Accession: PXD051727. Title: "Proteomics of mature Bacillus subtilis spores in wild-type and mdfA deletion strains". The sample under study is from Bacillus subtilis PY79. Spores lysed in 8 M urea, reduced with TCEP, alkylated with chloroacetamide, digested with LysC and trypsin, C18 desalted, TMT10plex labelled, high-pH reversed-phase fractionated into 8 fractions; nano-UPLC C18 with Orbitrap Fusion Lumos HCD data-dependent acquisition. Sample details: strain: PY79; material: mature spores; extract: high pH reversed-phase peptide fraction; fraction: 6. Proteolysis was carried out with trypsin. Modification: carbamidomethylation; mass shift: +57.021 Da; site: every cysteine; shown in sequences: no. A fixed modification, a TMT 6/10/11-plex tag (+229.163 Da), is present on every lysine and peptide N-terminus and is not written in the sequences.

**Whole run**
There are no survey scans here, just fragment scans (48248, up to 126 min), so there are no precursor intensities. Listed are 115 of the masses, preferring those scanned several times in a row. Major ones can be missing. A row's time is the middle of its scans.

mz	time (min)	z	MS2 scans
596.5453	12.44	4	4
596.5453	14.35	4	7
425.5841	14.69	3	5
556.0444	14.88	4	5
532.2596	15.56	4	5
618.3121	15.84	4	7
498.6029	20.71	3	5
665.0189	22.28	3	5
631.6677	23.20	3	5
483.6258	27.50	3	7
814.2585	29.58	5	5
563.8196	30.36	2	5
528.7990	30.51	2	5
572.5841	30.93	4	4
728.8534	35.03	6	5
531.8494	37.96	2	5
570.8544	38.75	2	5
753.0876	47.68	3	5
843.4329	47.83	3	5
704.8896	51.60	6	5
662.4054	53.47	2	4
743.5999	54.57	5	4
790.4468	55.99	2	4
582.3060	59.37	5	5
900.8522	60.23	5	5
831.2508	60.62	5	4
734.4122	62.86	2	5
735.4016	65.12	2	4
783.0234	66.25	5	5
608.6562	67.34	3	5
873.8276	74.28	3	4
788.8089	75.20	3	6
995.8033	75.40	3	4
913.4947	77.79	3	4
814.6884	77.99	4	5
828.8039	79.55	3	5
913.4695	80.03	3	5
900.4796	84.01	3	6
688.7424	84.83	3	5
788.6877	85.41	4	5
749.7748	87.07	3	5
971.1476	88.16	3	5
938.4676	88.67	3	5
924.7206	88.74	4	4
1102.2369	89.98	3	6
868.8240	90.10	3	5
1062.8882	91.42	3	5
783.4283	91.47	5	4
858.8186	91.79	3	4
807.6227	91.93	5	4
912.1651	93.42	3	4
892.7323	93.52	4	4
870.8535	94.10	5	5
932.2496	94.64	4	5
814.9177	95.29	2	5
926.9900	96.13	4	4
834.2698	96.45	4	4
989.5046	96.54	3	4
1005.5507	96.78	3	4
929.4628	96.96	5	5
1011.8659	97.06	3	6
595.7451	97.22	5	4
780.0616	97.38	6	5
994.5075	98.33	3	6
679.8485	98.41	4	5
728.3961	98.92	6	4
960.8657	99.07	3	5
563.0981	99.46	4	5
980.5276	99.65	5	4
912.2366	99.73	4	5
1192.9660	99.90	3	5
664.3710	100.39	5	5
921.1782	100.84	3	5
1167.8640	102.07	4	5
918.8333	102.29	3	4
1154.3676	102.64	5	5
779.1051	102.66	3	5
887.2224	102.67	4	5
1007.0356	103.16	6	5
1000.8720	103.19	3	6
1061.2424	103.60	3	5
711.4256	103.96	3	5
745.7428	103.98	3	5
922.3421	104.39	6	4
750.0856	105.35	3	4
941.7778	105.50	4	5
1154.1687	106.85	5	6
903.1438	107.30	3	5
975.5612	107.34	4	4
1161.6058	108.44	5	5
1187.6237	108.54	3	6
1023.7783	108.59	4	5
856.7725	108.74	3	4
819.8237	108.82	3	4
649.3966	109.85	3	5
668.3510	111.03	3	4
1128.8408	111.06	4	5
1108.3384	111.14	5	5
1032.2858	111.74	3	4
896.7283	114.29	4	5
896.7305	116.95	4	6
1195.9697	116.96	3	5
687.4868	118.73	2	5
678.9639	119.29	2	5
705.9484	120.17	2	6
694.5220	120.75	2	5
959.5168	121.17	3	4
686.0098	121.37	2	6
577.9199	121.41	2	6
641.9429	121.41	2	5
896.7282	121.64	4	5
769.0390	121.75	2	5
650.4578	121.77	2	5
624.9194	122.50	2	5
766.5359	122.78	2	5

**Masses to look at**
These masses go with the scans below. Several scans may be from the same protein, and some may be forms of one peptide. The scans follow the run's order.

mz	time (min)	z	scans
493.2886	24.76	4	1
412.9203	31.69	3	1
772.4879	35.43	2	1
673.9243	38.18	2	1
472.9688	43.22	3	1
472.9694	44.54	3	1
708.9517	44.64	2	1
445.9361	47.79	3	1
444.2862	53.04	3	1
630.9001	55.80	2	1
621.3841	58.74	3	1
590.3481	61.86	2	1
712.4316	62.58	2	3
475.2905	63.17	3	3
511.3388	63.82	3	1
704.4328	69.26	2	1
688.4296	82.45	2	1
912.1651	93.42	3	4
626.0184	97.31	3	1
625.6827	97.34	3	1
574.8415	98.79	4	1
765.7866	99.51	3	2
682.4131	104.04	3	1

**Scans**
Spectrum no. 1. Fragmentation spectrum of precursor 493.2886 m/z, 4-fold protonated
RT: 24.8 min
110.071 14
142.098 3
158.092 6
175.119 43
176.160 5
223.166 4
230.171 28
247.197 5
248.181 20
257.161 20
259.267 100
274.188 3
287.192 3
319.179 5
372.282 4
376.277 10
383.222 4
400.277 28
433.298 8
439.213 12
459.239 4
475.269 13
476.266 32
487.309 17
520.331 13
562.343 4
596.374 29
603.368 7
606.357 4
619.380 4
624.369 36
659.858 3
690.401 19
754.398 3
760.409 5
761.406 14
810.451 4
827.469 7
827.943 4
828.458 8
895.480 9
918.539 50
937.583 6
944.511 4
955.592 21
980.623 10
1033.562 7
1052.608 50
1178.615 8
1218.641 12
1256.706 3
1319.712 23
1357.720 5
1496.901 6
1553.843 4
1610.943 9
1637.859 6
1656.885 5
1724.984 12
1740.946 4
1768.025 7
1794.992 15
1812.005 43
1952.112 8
Assignments: y1 at 175.119; y6 at 918.539; y7 at 1033.562; y9 at 1218.641; b1 at 287.192; b2 at 400.277; b7 at 937.583; b8 at 1052.608; b10 at 1496.901; b11 at 1610.943; b12 at 1724.984; y1-17 at 158.092; y10-17 at 1357.720; y12-17 at 1553.843; a2 at 372.282; cleaved tag at 230.171
Match: GLPVRGQN[Deamidated]SKNNAR
Estimated confidence: 98%
From: Small ribosomal subunit protein uS13 (rpsM, P20282)

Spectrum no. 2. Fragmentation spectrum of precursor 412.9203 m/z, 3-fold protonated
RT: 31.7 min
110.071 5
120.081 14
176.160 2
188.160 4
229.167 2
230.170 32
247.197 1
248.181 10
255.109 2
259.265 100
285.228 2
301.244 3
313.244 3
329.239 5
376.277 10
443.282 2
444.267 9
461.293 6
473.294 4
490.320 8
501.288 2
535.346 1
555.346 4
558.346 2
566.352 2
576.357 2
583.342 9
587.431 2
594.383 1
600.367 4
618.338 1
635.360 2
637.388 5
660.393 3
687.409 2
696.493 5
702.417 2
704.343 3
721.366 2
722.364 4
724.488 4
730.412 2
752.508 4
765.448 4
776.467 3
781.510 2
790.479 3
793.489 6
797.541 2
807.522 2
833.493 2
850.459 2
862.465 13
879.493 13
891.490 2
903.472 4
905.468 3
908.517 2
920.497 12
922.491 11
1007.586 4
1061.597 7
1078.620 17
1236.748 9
Assignments: y1 at 376.277; y2 at 490.320; y6 at 908.517; b1 at 329.239; b4 at 660.393; y2-17 at 473.294; y6-17 at 891.490; a1 at 301.244; parent at 1236.748; cleaved tag at 230.170
Match: VM[Oxidation]AISNK
Estimated confidence: 30%
From: SPbeta prophage-derived uncharacterized lipoprotein YonS (yonS, O31942), if the peptide is right

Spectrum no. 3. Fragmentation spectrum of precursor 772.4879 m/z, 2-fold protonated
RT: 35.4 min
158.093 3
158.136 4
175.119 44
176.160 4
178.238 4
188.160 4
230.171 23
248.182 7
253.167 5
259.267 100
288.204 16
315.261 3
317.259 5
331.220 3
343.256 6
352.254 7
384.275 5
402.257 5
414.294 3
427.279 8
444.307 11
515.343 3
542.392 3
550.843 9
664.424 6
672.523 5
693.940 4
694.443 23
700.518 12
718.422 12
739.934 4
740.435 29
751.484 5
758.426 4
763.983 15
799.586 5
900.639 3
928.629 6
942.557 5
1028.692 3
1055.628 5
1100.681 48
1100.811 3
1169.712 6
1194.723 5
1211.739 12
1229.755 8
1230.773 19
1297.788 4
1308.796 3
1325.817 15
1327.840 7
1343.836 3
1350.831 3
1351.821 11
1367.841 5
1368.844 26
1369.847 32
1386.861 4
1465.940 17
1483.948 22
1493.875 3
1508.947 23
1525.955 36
Assignments: y1 at 175.119; y2 at 331.220; y3 at 444.307; b1 at 343.256; b2 at 700.518; b3 at 799.586; b4 at 928.629; b6 at 1100.681; b6^2+ at 550.843; y1-17 at 158.093; y3-17 at 427.279; a1 at 315.261; a2 at 672.523; a4 at 900.639; parent-17^2+ at 763.983; cleaved tag at 230.171
Match: LKVEGDLRR
Estimated confidence: 99%
From: Small ribosomal subunit protein uS13 (rpsM, P20282)

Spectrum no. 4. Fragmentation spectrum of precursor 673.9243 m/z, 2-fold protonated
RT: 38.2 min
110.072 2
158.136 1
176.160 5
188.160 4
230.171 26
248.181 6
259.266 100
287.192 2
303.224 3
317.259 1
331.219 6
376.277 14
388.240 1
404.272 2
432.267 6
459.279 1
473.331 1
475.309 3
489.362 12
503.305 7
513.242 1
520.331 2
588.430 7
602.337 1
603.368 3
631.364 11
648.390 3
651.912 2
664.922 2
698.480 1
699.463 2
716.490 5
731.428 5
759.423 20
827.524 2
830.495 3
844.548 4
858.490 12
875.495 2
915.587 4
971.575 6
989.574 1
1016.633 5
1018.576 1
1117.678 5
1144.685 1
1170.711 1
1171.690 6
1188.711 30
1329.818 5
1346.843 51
Assignments: y1 at 376.277; y2 at 489.362; y3 at 588.430; y4 at 716.490; y5 at 844.548; y6 at 915.587; y7 at 1016.633; b1 at 331.219; b2 at 432.267; b3 at 503.305; b4 at 631.364; b5 at 759.423; b6 at 858.490; b7 at 971.575; y4-18 at 698.480; y4-17 at 699.463; y5-17 at 827.524; a1 at 303.224; a2 at 404.272; a3 at 475.309; a4 at 603.368; a5 at 731.428; a6 at 830.495; parent-18^2+ at 664.922; parent at 1346.843; cleaved tag at 230.171
Match: TTAQQVLK
Estimated confidence: 99%
From: Small ribosomal subunit protein uS13 (rpsM, P20282)

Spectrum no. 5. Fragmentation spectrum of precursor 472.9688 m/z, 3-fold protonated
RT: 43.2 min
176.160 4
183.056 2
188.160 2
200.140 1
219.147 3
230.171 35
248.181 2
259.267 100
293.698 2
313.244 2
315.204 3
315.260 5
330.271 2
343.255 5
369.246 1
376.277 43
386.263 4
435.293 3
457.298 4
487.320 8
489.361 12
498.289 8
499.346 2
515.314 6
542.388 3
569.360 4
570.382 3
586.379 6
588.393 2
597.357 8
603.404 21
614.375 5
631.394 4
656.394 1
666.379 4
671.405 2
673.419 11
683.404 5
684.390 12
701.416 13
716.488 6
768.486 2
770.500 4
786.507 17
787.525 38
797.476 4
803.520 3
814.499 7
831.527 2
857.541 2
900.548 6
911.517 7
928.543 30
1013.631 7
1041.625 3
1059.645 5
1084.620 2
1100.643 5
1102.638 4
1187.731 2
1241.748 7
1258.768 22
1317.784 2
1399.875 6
Assignments: y1 at 376.277; y2 at 489.361; y3 at 603.404; y4 at 716.488; y5 at 803.520; b2 at 515.314; b4 at 701.416; b5 at 814.499; b6 at 928.543; b7 at 1041.625; b2-17 at 498.289; b3-17 at 597.357; b4-18 at 683.404; b4-17 at 684.390; b5-17 at 797.476; b6-17 at 911.517; a2 at 487.320; a4 at 673.419; a5 at 786.507; a6 at 900.548; a7 at 1013.631; cleaved tag at 230.171
Match: REVSLNIK
Estimated confidence: 99%
From: Small ribosomal subunit protein uS13 (rpsM, P20282)

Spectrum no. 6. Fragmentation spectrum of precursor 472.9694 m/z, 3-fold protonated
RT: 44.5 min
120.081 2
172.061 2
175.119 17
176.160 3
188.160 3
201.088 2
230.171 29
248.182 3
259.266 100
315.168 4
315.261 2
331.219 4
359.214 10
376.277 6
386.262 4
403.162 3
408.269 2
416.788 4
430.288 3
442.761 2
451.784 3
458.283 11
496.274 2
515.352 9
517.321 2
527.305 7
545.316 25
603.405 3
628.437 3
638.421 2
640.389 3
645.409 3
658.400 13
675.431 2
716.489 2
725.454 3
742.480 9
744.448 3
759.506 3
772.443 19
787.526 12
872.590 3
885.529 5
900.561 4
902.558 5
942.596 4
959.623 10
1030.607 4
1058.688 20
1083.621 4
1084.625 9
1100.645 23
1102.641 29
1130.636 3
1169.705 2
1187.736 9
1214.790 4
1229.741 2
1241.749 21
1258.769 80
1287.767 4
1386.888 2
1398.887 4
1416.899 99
Assignments: y1 at 175.119; y4 at 759.506; y5 at 872.590; y6 at 959.623; y7 at 1058.688; b1 at 359.214; b2 at 458.283; b3 at 545.316; b4 at 658.400; b5 at 772.443; b6 at 885.529; y2-17 at 515.352; y3-17 at 628.437; y4-17 at 742.480; y6-17 at 942.596; b3-18 at 527.305; b4-18 at 640.389; a1 at 331.219; a2 at 430.288; a3 at 517.321; a5 at 744.448; parent at 1416.899; SLN internal at 315.168; cleaved tag at 230.171
Match: EVSLNIKR
Estimated confidence: 99%
From: Small ribosomal subunit protein uS13 (rpsM, P20282)

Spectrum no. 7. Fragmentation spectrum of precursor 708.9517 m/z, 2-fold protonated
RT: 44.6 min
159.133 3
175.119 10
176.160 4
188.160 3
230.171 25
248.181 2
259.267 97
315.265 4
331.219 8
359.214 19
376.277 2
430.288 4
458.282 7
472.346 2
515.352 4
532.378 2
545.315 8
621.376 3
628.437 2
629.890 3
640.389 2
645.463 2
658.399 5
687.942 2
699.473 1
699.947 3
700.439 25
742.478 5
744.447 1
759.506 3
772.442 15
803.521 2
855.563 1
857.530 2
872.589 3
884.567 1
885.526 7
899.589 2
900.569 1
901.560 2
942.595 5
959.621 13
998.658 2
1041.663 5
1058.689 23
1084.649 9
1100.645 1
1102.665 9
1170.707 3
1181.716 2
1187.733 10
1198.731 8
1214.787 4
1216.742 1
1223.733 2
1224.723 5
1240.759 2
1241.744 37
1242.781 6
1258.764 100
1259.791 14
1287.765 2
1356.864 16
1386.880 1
The same neutral mass as scan 6, at another charge and at about the same time. Recurring here: that scan's b4, b5, b6, y1, y4, y5, y6 and y7.
Assignments: y1 at 175.119; y2 at 532.378; y3 at 645.463; y4 at 759.506; y5 at 872.589; y6 at 959.621; y7 at 1058.689; b1 at 359.214; b2 at 458.282; b3 at 545.315; b4 at 658.399; b5 at 772.442; b6 at 885.526; b7 at 1242.781; y2-17 at 515.352; y3-17 at 628.437; y4-17 at 742.478; y5-17 at 855.563; y6-17 at 942.595; y7-17 at 1041.663; b4-18 at 640.389; a1 at 331.219; a2 at 430.288; a5 at 744.447; a6 at 857.530; a7 at 1214.787; parent-18^2+ at 699.947; parent-17^2+ at 700.439; cleaved tag at 230.171
Match: EVSLNIKR
Estimated confidence: 99%
From: Small ribosomal subunit protein uS13 (rpsM, P20282)

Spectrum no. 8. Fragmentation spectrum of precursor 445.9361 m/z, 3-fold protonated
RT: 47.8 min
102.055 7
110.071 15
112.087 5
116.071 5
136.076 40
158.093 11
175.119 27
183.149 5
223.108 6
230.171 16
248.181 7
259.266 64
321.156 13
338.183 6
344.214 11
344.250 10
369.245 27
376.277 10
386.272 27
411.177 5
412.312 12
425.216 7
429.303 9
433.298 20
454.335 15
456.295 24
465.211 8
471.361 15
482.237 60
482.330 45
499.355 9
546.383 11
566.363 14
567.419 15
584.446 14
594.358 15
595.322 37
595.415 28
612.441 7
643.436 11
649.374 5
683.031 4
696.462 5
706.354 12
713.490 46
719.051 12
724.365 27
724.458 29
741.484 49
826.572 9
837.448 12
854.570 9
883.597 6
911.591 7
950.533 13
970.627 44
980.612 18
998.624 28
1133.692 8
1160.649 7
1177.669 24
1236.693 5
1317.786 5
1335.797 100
Assignments: y1 at 175.119; y2 at 338.183; y3 at 425.216; y4 at 482.237; y5 at 595.322; y6 at 724.365; y7 at 837.448; y8 at 950.533; b1 at 386.272; b2 at 499.355; b3 at 612.441; b4 at 741.484; b5 at 854.570; b6 at 911.591; b6^2+ at 456.295; b7 at 998.624; y1-17 at 158.093; y2-17 at 321.156; y4-17 at 465.211; y6-18 at 706.354; b2-17 at 482.330; b3-17 at 595.415; b4-17 at 724.458; b7-18 at 980.612; a2 at 471.361; a3 at 584.446; a4 at 713.490; a5 at 826.572; a6 at 883.597; a7 at 970.627; parent at 1335.797; E immonium at 102.055; R-17 immonium at 112.087; Y immonium at 136.076; cleaved tag at 230.171
Match: RLIEIGSYR
Estimated confidence: 99%
From: Small ribosomal subunit protein uS13 (rpsM, P20282)

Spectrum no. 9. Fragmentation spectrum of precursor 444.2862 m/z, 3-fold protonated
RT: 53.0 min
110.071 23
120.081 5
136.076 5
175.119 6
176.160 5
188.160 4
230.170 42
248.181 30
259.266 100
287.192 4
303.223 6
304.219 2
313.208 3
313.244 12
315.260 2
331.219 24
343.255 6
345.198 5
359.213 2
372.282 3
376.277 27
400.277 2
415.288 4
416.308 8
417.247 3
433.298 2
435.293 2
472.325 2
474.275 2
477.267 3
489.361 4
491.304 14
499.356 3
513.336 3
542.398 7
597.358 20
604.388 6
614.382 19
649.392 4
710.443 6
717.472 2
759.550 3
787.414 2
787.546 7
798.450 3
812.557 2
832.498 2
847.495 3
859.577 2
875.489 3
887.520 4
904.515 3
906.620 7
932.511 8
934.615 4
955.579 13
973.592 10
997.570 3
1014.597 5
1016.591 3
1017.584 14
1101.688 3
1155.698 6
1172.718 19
Assignments: y1 at 376.277; y2 at 491.304; y3 at 604.388; y4 at 717.472; y5 at 832.498; b1 at 343.255; b2 at 499.356; b3 at 614.382; b6 at 955.579; y2-17 at 474.275; b3-17 at 597.358; b4-17 at 710.443; a1 at 315.260; cleaved tag at 230.170
Match: IRDIIDK
Estimated confidence: 95%
From: Small ribosomal subunit protein uS13 (rpsM, P20282) (or a close relative)

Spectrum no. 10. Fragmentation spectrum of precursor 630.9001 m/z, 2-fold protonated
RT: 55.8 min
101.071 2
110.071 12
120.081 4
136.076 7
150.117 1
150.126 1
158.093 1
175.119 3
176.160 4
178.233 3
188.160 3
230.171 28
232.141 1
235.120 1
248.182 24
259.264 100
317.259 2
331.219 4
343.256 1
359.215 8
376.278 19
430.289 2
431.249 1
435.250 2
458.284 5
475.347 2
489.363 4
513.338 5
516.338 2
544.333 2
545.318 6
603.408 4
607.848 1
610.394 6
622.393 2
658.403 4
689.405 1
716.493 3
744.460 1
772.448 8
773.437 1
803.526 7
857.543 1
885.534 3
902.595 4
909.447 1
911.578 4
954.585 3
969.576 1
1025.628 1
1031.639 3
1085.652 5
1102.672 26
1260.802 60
Compared with scan 5, the neutral mass is about 156.10 Da lighter. Shared peaks include scan 5's y1, y2, y3, y4 and y5. Shifted by that mass: scan 5's b2 to 359.215 (b1 here), b4 to 545.318 (b3 here), b5 to 658.403 (b4 here), b6 to 772.448 (b5 here), b7 to 885.534 (b6 here).
Assignments: y1 at 376.278; y2 at 489.363; y3 at 603.408; y4 at 716.493; y5 at 803.526; y6 at 902.595; b1 at 359.215; b2 at 458.284; b3 at 545.318; b4 at 658.403; b5 at 772.448; b6 at 885.534; a1 at 331.219; a2 at 430.289; parent-17^2+ at 622.393; parent at 1260.802; cleaved tag at 230.171
Match: EVSLNIK
Estimated confidence: 99%
From: Small ribosomal subunit protein uS13 (rpsM, P20282)

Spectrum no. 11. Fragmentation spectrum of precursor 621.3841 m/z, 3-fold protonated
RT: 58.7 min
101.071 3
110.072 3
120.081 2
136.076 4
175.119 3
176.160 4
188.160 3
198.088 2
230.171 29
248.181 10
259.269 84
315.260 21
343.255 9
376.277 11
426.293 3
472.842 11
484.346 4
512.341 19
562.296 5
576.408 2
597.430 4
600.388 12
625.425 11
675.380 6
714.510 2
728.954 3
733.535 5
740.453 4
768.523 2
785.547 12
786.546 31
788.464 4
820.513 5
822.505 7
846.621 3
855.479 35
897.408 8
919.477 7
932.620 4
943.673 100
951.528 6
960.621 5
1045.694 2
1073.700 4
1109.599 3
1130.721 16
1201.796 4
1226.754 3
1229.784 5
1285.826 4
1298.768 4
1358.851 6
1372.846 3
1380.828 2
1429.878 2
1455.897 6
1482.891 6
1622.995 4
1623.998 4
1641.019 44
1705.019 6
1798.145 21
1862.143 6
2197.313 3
Assignments: y1 at 376.277; y2 at 733.535; y3 at 846.621; y4 at 943.673; y7 at 1285.826; b1 at 343.255; b6 at 919.477; y9-64 at 1455.897; b2-64 at 426.293; b5-64 at 740.453; b6-64 at 855.479; a1 at 315.260; parent at 1862.143; cleaved tag at 230.171
Match: IM[Oxidation]SLNDPLKK
Estimated confidence: 99%
From: Tryptophan--tRNA ligase (trpS, P21656)

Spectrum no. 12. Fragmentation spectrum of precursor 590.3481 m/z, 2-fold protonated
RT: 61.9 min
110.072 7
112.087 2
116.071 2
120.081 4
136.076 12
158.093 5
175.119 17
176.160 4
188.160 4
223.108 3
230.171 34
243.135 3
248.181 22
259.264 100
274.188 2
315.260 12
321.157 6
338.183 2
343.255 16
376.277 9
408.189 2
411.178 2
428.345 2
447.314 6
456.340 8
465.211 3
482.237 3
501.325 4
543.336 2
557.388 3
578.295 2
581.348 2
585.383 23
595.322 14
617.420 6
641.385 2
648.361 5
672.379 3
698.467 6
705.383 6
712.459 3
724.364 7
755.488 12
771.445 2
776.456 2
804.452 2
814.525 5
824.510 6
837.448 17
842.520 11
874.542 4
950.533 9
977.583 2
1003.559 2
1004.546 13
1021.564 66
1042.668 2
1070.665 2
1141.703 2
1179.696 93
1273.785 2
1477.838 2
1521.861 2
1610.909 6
Compared with scan 8, this peptide measures about 156.10 Da lighter. Recurring here: that scan's y1, y2, y4, y5, y6 and y7. Shifted by that mass: scan 8's b2 to 343.255 (b1 here), b3 to 456.340 (b2 here), b4 to 585.383 (b3 here), b5 to 698.467 (b4 here), b6 to 755.488 (b5 here).
Assignments: y1 at 175.119; y2 at 338.183; y4 at 482.237; y5 at 595.322; y6 at 724.364; y7 at 837.448; b1 at 343.255; b2 at 456.340; b3 at 585.383; b4 at 698.467; b5 at 755.488; b6 at 842.520; y1-17 at 158.093; y2-17 at 321.157; y3-17 at 408.189; y4-17 at 465.211; y5-17 at 578.295; b6-18 at 824.510; a1 at 315.260; a2 at 428.345; a3 at 557.388; a6 at 814.525; parent-18^2+ at 581.348; parent at 1179.696; R-17 immonium at 112.087; Y immonium at 136.076; cleaved tag at 230.171
Match: LIEIGSYR
Estimated confidence: 99%
From: Small ribosomal subunit protein uS13 (rpsM, P20282)

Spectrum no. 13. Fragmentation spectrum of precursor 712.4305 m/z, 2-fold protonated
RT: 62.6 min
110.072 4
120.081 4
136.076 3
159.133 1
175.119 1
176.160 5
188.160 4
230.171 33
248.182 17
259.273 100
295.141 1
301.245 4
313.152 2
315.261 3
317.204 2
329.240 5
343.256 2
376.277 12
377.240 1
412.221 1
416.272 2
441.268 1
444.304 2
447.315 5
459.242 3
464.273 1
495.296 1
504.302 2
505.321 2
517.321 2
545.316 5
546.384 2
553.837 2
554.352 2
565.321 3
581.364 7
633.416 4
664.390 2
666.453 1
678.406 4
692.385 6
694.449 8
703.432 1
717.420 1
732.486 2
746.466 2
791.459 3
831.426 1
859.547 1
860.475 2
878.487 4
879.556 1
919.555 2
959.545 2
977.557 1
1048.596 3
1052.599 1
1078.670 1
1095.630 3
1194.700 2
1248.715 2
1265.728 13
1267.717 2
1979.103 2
Assignments: y1 at 376.277; y2 at 447.315; y3 at 546.384; y4 at 633.416; y5 at 732.486; y6 at 879.556; y8 at 1095.630; b1 at 329.240; b2 at 416.272; b3 at 545.316; b4 at 692.385; b5 at 791.459; b6 at 878.487; b7 at 977.557; b8 at 1048.596; b6-18 at 860.475; b7-18 at 959.545; a1 at 301.245; a3 at 517.321; a4 at 664.390; parent-18^2+ at 703.432; F immonium at 120.081; cleaved tag at 230.171
Match: VSEFVSVAK
Estimated confidence: 99%
From: Uncharacterized sugar kinase YdjE (ydjE, O34768)

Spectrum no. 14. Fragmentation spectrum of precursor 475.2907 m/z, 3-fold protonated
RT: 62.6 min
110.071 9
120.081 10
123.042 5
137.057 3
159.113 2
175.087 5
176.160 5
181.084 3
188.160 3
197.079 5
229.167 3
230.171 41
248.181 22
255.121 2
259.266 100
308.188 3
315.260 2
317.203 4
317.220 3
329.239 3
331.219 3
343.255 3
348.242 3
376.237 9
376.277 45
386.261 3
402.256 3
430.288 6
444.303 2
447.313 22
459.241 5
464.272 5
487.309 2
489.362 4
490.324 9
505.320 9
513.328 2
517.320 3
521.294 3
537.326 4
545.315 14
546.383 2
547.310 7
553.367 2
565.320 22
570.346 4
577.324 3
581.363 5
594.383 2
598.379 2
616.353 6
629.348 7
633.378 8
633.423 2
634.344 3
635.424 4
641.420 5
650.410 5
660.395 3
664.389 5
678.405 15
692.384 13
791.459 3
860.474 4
Same neutral mass as scan 13, at another charge and at about the same time. Shared peaks include that scan's b1, b3, b4, b5, y1, y2 and y3.
Assignments: y1 at 376.277; y2 at 447.313; y3 at 546.383; b1 at 329.239; b3 at 545.315; b4 at 692.384; b5 at 791.459; y2-17 at 430.288; b6-18 at 860.474; a3 at 517.320; a4 at 664.389; F immonium at 120.081; cleaved tag at 230.171
Match: VSEFVSVAK
Estimated confidence: 98%
From: Uncharacterized sugar kinase YdjE (ydjE, O34768)

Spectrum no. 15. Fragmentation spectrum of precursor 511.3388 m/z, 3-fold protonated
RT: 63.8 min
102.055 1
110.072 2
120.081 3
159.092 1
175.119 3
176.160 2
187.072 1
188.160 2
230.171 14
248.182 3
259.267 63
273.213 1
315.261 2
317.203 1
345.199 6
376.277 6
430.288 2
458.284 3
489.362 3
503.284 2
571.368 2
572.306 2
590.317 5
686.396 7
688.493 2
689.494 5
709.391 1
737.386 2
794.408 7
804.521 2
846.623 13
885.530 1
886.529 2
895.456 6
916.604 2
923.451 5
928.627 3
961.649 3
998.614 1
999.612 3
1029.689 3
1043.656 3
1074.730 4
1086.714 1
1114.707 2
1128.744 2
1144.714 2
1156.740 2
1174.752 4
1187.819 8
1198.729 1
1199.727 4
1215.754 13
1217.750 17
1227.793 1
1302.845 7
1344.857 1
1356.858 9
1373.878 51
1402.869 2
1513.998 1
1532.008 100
Assignments: y1 at 376.277; y2 at 489.362; y3 at 846.623; y4 at 961.649; y5 at 1074.730; y6 at 1187.819; b1 at 345.199; b2 at 458.284; b3 at 571.368; b4 at 686.396; b5 at 1043.656; b6 at 1156.740; a1 at 317.203; a2 at 430.288; a6 at 1128.744; parent at 1532.008; cleaved tag at 230.171
Match: DIIDKLK
Estimated confidence: 90%
From: Small ribosomal subunit protein uS13 (rpsM, P20282)

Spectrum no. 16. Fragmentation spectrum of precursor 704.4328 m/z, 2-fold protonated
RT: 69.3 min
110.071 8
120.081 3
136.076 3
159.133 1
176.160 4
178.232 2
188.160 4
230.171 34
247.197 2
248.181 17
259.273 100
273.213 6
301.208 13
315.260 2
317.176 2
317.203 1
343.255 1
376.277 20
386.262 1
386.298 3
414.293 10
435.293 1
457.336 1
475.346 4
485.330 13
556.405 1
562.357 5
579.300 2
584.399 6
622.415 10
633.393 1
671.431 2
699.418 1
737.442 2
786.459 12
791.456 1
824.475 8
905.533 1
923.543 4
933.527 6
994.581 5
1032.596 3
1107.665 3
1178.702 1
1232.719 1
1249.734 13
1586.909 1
Assignments: y1 at 376.277; y2 at 475.346; y3 at 622.415; y4 at 737.442; y5 at 824.475; y6 at 923.543; y7 at 994.581; y8 at 1107.665; b1 at 301.208; b2 at 414.293; b3 at 485.330; b4 at 584.399; b5 at 671.431; b6 at 786.459; b7 at 933.527; b8 at 1032.596; y6-18 at 905.533; a1 at 273.213; a2 at 386.298; a3 at 457.336; a4 at 556.405; F immonium at 120.081; cleaved tag at 230.171
Match: AIAVSDFVK
Estimated confidence: 99%
From: Uncharacterized sugar kinase YdjE (ydjE, O34768)

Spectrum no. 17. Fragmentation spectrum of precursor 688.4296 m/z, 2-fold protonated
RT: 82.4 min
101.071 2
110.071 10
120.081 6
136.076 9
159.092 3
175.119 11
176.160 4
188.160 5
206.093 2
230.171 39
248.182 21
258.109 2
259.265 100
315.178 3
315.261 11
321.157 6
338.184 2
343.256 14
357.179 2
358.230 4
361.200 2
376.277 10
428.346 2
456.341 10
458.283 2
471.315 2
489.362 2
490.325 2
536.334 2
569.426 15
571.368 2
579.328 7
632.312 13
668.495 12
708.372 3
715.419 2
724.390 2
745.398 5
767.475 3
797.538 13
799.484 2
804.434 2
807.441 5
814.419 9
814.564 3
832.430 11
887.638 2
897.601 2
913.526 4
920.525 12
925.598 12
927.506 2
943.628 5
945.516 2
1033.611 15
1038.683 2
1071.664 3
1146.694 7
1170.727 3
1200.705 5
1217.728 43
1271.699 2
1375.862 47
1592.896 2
Assignments: y1 at 175.119; y2 at 338.184; y4 at 579.328; y5 at 708.372; y6 at 807.441; y7 at 920.525; y8 at 1033.611; b1 at 343.256; b2 at 456.341; b3 at 569.426; b4 at 668.495; b5 at 797.538; b6 at 925.598; b7 at 1038.683; y2-17 at 321.157; a1 at 315.261; a2 at 428.346; a6 at 897.601; parent at 1375.862; VEQ internal at 357.179; Q immonium at 101.071; Y immonium at 136.076; cleaved tag at 230.171
Match: LILVEQIYR
Estimated confidence: 99%
From: Ribosomal RNA large subunit methyltransferase H (rlmH, Q45601)

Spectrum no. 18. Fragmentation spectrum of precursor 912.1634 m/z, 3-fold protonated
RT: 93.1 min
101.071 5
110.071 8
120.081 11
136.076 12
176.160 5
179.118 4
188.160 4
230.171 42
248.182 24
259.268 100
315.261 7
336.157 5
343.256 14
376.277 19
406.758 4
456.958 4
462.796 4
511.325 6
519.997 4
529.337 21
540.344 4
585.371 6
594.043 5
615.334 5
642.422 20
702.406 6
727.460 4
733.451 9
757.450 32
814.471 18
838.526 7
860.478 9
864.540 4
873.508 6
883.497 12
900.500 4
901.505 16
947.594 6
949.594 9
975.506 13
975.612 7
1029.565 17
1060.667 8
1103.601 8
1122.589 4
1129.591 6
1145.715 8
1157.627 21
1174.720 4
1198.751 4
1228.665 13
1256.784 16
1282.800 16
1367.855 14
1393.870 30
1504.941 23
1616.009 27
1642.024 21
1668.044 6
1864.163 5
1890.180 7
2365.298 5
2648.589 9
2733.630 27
Assignments: no assignments
Match: no confident match

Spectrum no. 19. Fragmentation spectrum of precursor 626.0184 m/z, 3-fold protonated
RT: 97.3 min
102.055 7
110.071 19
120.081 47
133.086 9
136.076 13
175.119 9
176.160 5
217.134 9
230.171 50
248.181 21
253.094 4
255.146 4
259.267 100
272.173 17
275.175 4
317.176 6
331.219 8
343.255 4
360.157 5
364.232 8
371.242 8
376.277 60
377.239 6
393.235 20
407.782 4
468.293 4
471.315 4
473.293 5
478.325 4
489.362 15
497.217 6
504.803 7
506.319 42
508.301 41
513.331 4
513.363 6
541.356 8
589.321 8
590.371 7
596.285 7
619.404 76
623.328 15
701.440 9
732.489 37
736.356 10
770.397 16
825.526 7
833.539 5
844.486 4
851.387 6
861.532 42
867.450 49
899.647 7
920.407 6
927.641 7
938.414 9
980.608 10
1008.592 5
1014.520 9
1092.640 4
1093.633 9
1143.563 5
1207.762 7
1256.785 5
Assignments: y1 at 175.119; y2 at 272.173; y3 at 371.242; y4 at 508.301; y5 at 623.328; y6 at 770.397; y7 at 867.450; y8 at 1014.520; y9 at 1143.563; b1 at 393.235; b2 at 506.319; b3 at 619.404; b4 at 732.489; b5 at 861.532; b6 at 1008.592; y2-17 at 255.146; a2 at 478.325; a5 at 833.539; a6 at 980.608; DH internal at 253.094; PFD internal at 360.157; PFDH internal at 497.217; PFDHV internal at 596.285; E immonium at 102.055; H immonium at 110.071; F immonium at 120.081; Y immonium at 136.076; cleaved tag at 230.171
Match: YILIEFPFDHVPR with an M+1 precursor
Estimated confidence: 99%
From: Tyrosine-protein phosphatase YwqE (ywqE, P96717)

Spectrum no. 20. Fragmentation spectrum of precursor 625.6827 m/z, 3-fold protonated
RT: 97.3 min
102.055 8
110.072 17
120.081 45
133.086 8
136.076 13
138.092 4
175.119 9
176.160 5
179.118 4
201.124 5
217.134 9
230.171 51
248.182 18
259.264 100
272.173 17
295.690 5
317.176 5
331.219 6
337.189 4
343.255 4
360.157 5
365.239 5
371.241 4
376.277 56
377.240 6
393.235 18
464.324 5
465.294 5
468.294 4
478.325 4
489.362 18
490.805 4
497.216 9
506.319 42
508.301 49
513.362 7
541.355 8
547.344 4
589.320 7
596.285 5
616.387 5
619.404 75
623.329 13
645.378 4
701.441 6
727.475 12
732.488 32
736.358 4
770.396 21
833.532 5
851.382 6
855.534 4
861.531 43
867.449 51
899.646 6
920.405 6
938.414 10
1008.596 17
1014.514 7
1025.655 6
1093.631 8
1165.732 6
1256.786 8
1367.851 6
Assignments: y1 at 175.119; y2 at 272.173; y3 at 371.241; y4 at 508.301; y5 at 623.329; y6 at 770.396; y7 at 867.449; y8 at 1014.514; b1 at 393.235; b2 at 506.319; b3 at 619.404; b4 at 732.488; b5 at 861.531; b6 at 1008.596; a1 at 365.239; a2 at 478.325; a5 at 833.532; PFD internal at 360.157; PFDH internal at 497.216; PFDHV internal at 596.285; E immonium at 102.055; H immonium at 110.072; F immonium at 120.081; Y immonium at 136.076; cleaved tag at 230.171
Match: YILIEFPFDHVPR
Estimated confidence: 99%
From: Tyrosine-protein phosphatase YwqE (ywqE, P96717)

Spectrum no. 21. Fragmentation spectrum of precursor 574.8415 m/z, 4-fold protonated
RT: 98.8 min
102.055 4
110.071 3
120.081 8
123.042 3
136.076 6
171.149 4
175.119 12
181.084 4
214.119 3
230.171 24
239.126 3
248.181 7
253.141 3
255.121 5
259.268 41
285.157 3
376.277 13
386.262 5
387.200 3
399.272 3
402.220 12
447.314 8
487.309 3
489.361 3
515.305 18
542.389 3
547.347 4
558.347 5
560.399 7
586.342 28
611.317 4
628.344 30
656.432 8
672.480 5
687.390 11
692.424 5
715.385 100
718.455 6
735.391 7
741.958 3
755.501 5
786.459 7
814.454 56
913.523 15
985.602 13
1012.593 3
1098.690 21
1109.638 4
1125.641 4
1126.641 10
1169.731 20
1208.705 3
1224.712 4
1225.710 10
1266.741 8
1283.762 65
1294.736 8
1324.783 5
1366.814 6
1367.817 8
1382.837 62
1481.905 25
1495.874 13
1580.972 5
Assignments: y1 at 175.119; y5 at 628.344; y6 at 985.602; y7 at 1098.690; y8 at 1169.731; y9 at 1283.762; y10 at 1382.837; y11 at 1481.905; y12 at 1580.972; b2 at 402.220; b3 at 515.305; b4 at 586.342; b5 at 715.385; b6 at 814.454; b7 at 913.523; b8 at 1012.593; b9 at 1126.641; y5-17 at 611.317; y9-17 at 1266.741; a3 at 487.309; a4 at 558.347; a5 at 687.390; a6 at 786.459; VN internal at 214.119; VNA internal at 285.157; ALK internal at 542.389; NALK internal at 656.432; E immonium at 102.055; cleaved tag at 230.171
Match: GDLAEVVVNALKPIQDR with an M+1 precursor
Estimated confidence: 99%
From: Tryptophan--tRNA ligase (trpS, P21656)

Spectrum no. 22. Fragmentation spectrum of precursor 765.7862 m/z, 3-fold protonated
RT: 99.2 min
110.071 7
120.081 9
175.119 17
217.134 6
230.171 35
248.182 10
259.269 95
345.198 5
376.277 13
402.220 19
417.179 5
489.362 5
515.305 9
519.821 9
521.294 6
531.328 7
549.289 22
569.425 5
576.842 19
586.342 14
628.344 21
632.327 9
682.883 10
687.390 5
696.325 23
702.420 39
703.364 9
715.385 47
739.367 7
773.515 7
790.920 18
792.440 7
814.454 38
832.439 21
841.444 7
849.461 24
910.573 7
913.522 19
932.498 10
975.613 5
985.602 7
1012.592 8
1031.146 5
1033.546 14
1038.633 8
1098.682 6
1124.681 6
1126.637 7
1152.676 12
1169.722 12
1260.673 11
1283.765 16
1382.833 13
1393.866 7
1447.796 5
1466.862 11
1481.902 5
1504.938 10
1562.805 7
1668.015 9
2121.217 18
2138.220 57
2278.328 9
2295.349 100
Assignments: y1 at 175.119; y5 at 628.344; y6 at 985.602; y7 at 1098.682; y8 at 1169.722; y9 at 1283.765; y10 at 1382.833; y11 at 1481.902; b2 at 402.220; b3 at 515.305; b4 at 586.342; b5 at 715.385; b6 at 814.454; b7 at 913.522; b8 at 1012.592; b9 at 1126.637; b12 at 1668.015; a5 at 687.390; parent at 2295.349; cleaved tag at 230.171
Match: GDLAEVVVNALKPIQDR
Estimated confidence: 99%
From: Tryptophan--tRNA ligase (trpS, P21656)
Probable co-eluting peptide: DGFM[Oxidation]APFGDSPTVGIGGITM[Oxidation]GGGFGVLSR/4 at m/z 766.13, with y5 at 531.328; b3 at 549.289; b4 at 696.325; y8 at 792.440; y9 at 849.461

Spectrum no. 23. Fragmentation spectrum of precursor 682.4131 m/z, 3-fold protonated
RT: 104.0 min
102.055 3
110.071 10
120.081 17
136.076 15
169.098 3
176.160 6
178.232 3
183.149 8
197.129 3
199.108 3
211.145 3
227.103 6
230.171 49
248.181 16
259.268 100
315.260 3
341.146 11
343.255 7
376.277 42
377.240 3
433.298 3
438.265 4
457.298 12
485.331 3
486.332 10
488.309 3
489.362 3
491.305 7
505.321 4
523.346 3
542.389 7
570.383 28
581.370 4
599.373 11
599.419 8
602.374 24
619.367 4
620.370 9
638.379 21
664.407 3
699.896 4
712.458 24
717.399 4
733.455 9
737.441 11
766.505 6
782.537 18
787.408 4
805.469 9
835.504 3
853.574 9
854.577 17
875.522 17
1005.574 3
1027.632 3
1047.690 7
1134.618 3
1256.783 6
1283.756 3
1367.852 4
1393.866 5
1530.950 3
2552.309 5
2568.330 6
Assignments: y1 at 376.277; y2 at 505.321; y3 at 602.374; y4 at 717.399; b2 at 457.298; b4 at 599.373; b5 at 712.458; b6 at 875.522; E immonium at 102.055; Y immonium at 136.076; cleaved tag at 230.171
Match: NLAALYLAVGLDPEK
Estimated confidence: 85%
From: Tryptophan--tRNA ligase (trpS, P21656)

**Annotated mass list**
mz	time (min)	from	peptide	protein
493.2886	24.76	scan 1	GLPVRGQN[Deamidated]SKNNAR	rpsM
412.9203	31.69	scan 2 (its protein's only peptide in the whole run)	VM[Oxidation]AISNK (only a guess)	yonS, if the peptide is right (rests on one peptide)
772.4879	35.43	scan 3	LKVEGDLRR	rpsM
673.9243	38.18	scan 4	TTAQQVLK	rpsM
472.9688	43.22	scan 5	REVSLNIK	rpsM
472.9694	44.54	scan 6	EVSLNIKR	rpsM
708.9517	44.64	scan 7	EVSLNIKR	rpsM
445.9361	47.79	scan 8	RLIEIGSYR	rpsM
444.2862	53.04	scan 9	IRDIIDK	rpsM (or a close relative)
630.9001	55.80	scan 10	EVSLNIK	rpsM
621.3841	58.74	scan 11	IM[Oxidation]SLNDPLKK	trpS
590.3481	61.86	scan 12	LIEIGSYR	rpsM
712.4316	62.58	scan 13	VSEFVSVAK	ydjE
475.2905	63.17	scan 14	VSEFVSVAK	ydjE
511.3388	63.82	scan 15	DIIDKLK	rpsM
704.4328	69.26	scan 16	AIAVSDFVK	ydjE
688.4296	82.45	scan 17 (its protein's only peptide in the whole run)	LILVEQIYR	rlmH (rests on one peptide)
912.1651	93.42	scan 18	unknown	-
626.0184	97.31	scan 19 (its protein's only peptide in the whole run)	YILIEFPFDHVPR with an M+1 precursor	ywqE (rests on one peptide)
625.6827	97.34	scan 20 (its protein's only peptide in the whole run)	YILIEFPFDHVPR	ywqE (rests on one peptide)
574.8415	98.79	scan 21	GDLAEVVVNALKPIQDR with an M+1 precursor	trpS
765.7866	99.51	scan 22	GDLAEVVVNALKPIQDR	trpS
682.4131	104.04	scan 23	NLAALYLAVGLDPEK	trpS

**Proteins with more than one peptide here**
- Scans 1, 3, 4, 5, 6, 7, 8, 9, 10, 12 and 15: 10 peptides of Small ribosomal subunit protein uS13 (rpsM, P20282). These scans cover residues 28-35, 56-87 and 94-107 of its 121 residues. 1 of the peptides could also come from a close relative.
- Scans 11, 21, 22 and 23: 3 peptides of Tryptophan--tRNA ligase (trpS, P21656). These scans cover residues 61-75, 184-193 and 271-287 of its 330 residues.
- Scans 13, 14 and 16: 2 peptides of Uncharacterized sugar kinase YdjE (ydjE, O34768). These scans cover residues 177-185 and 187-195 of its 320 residues.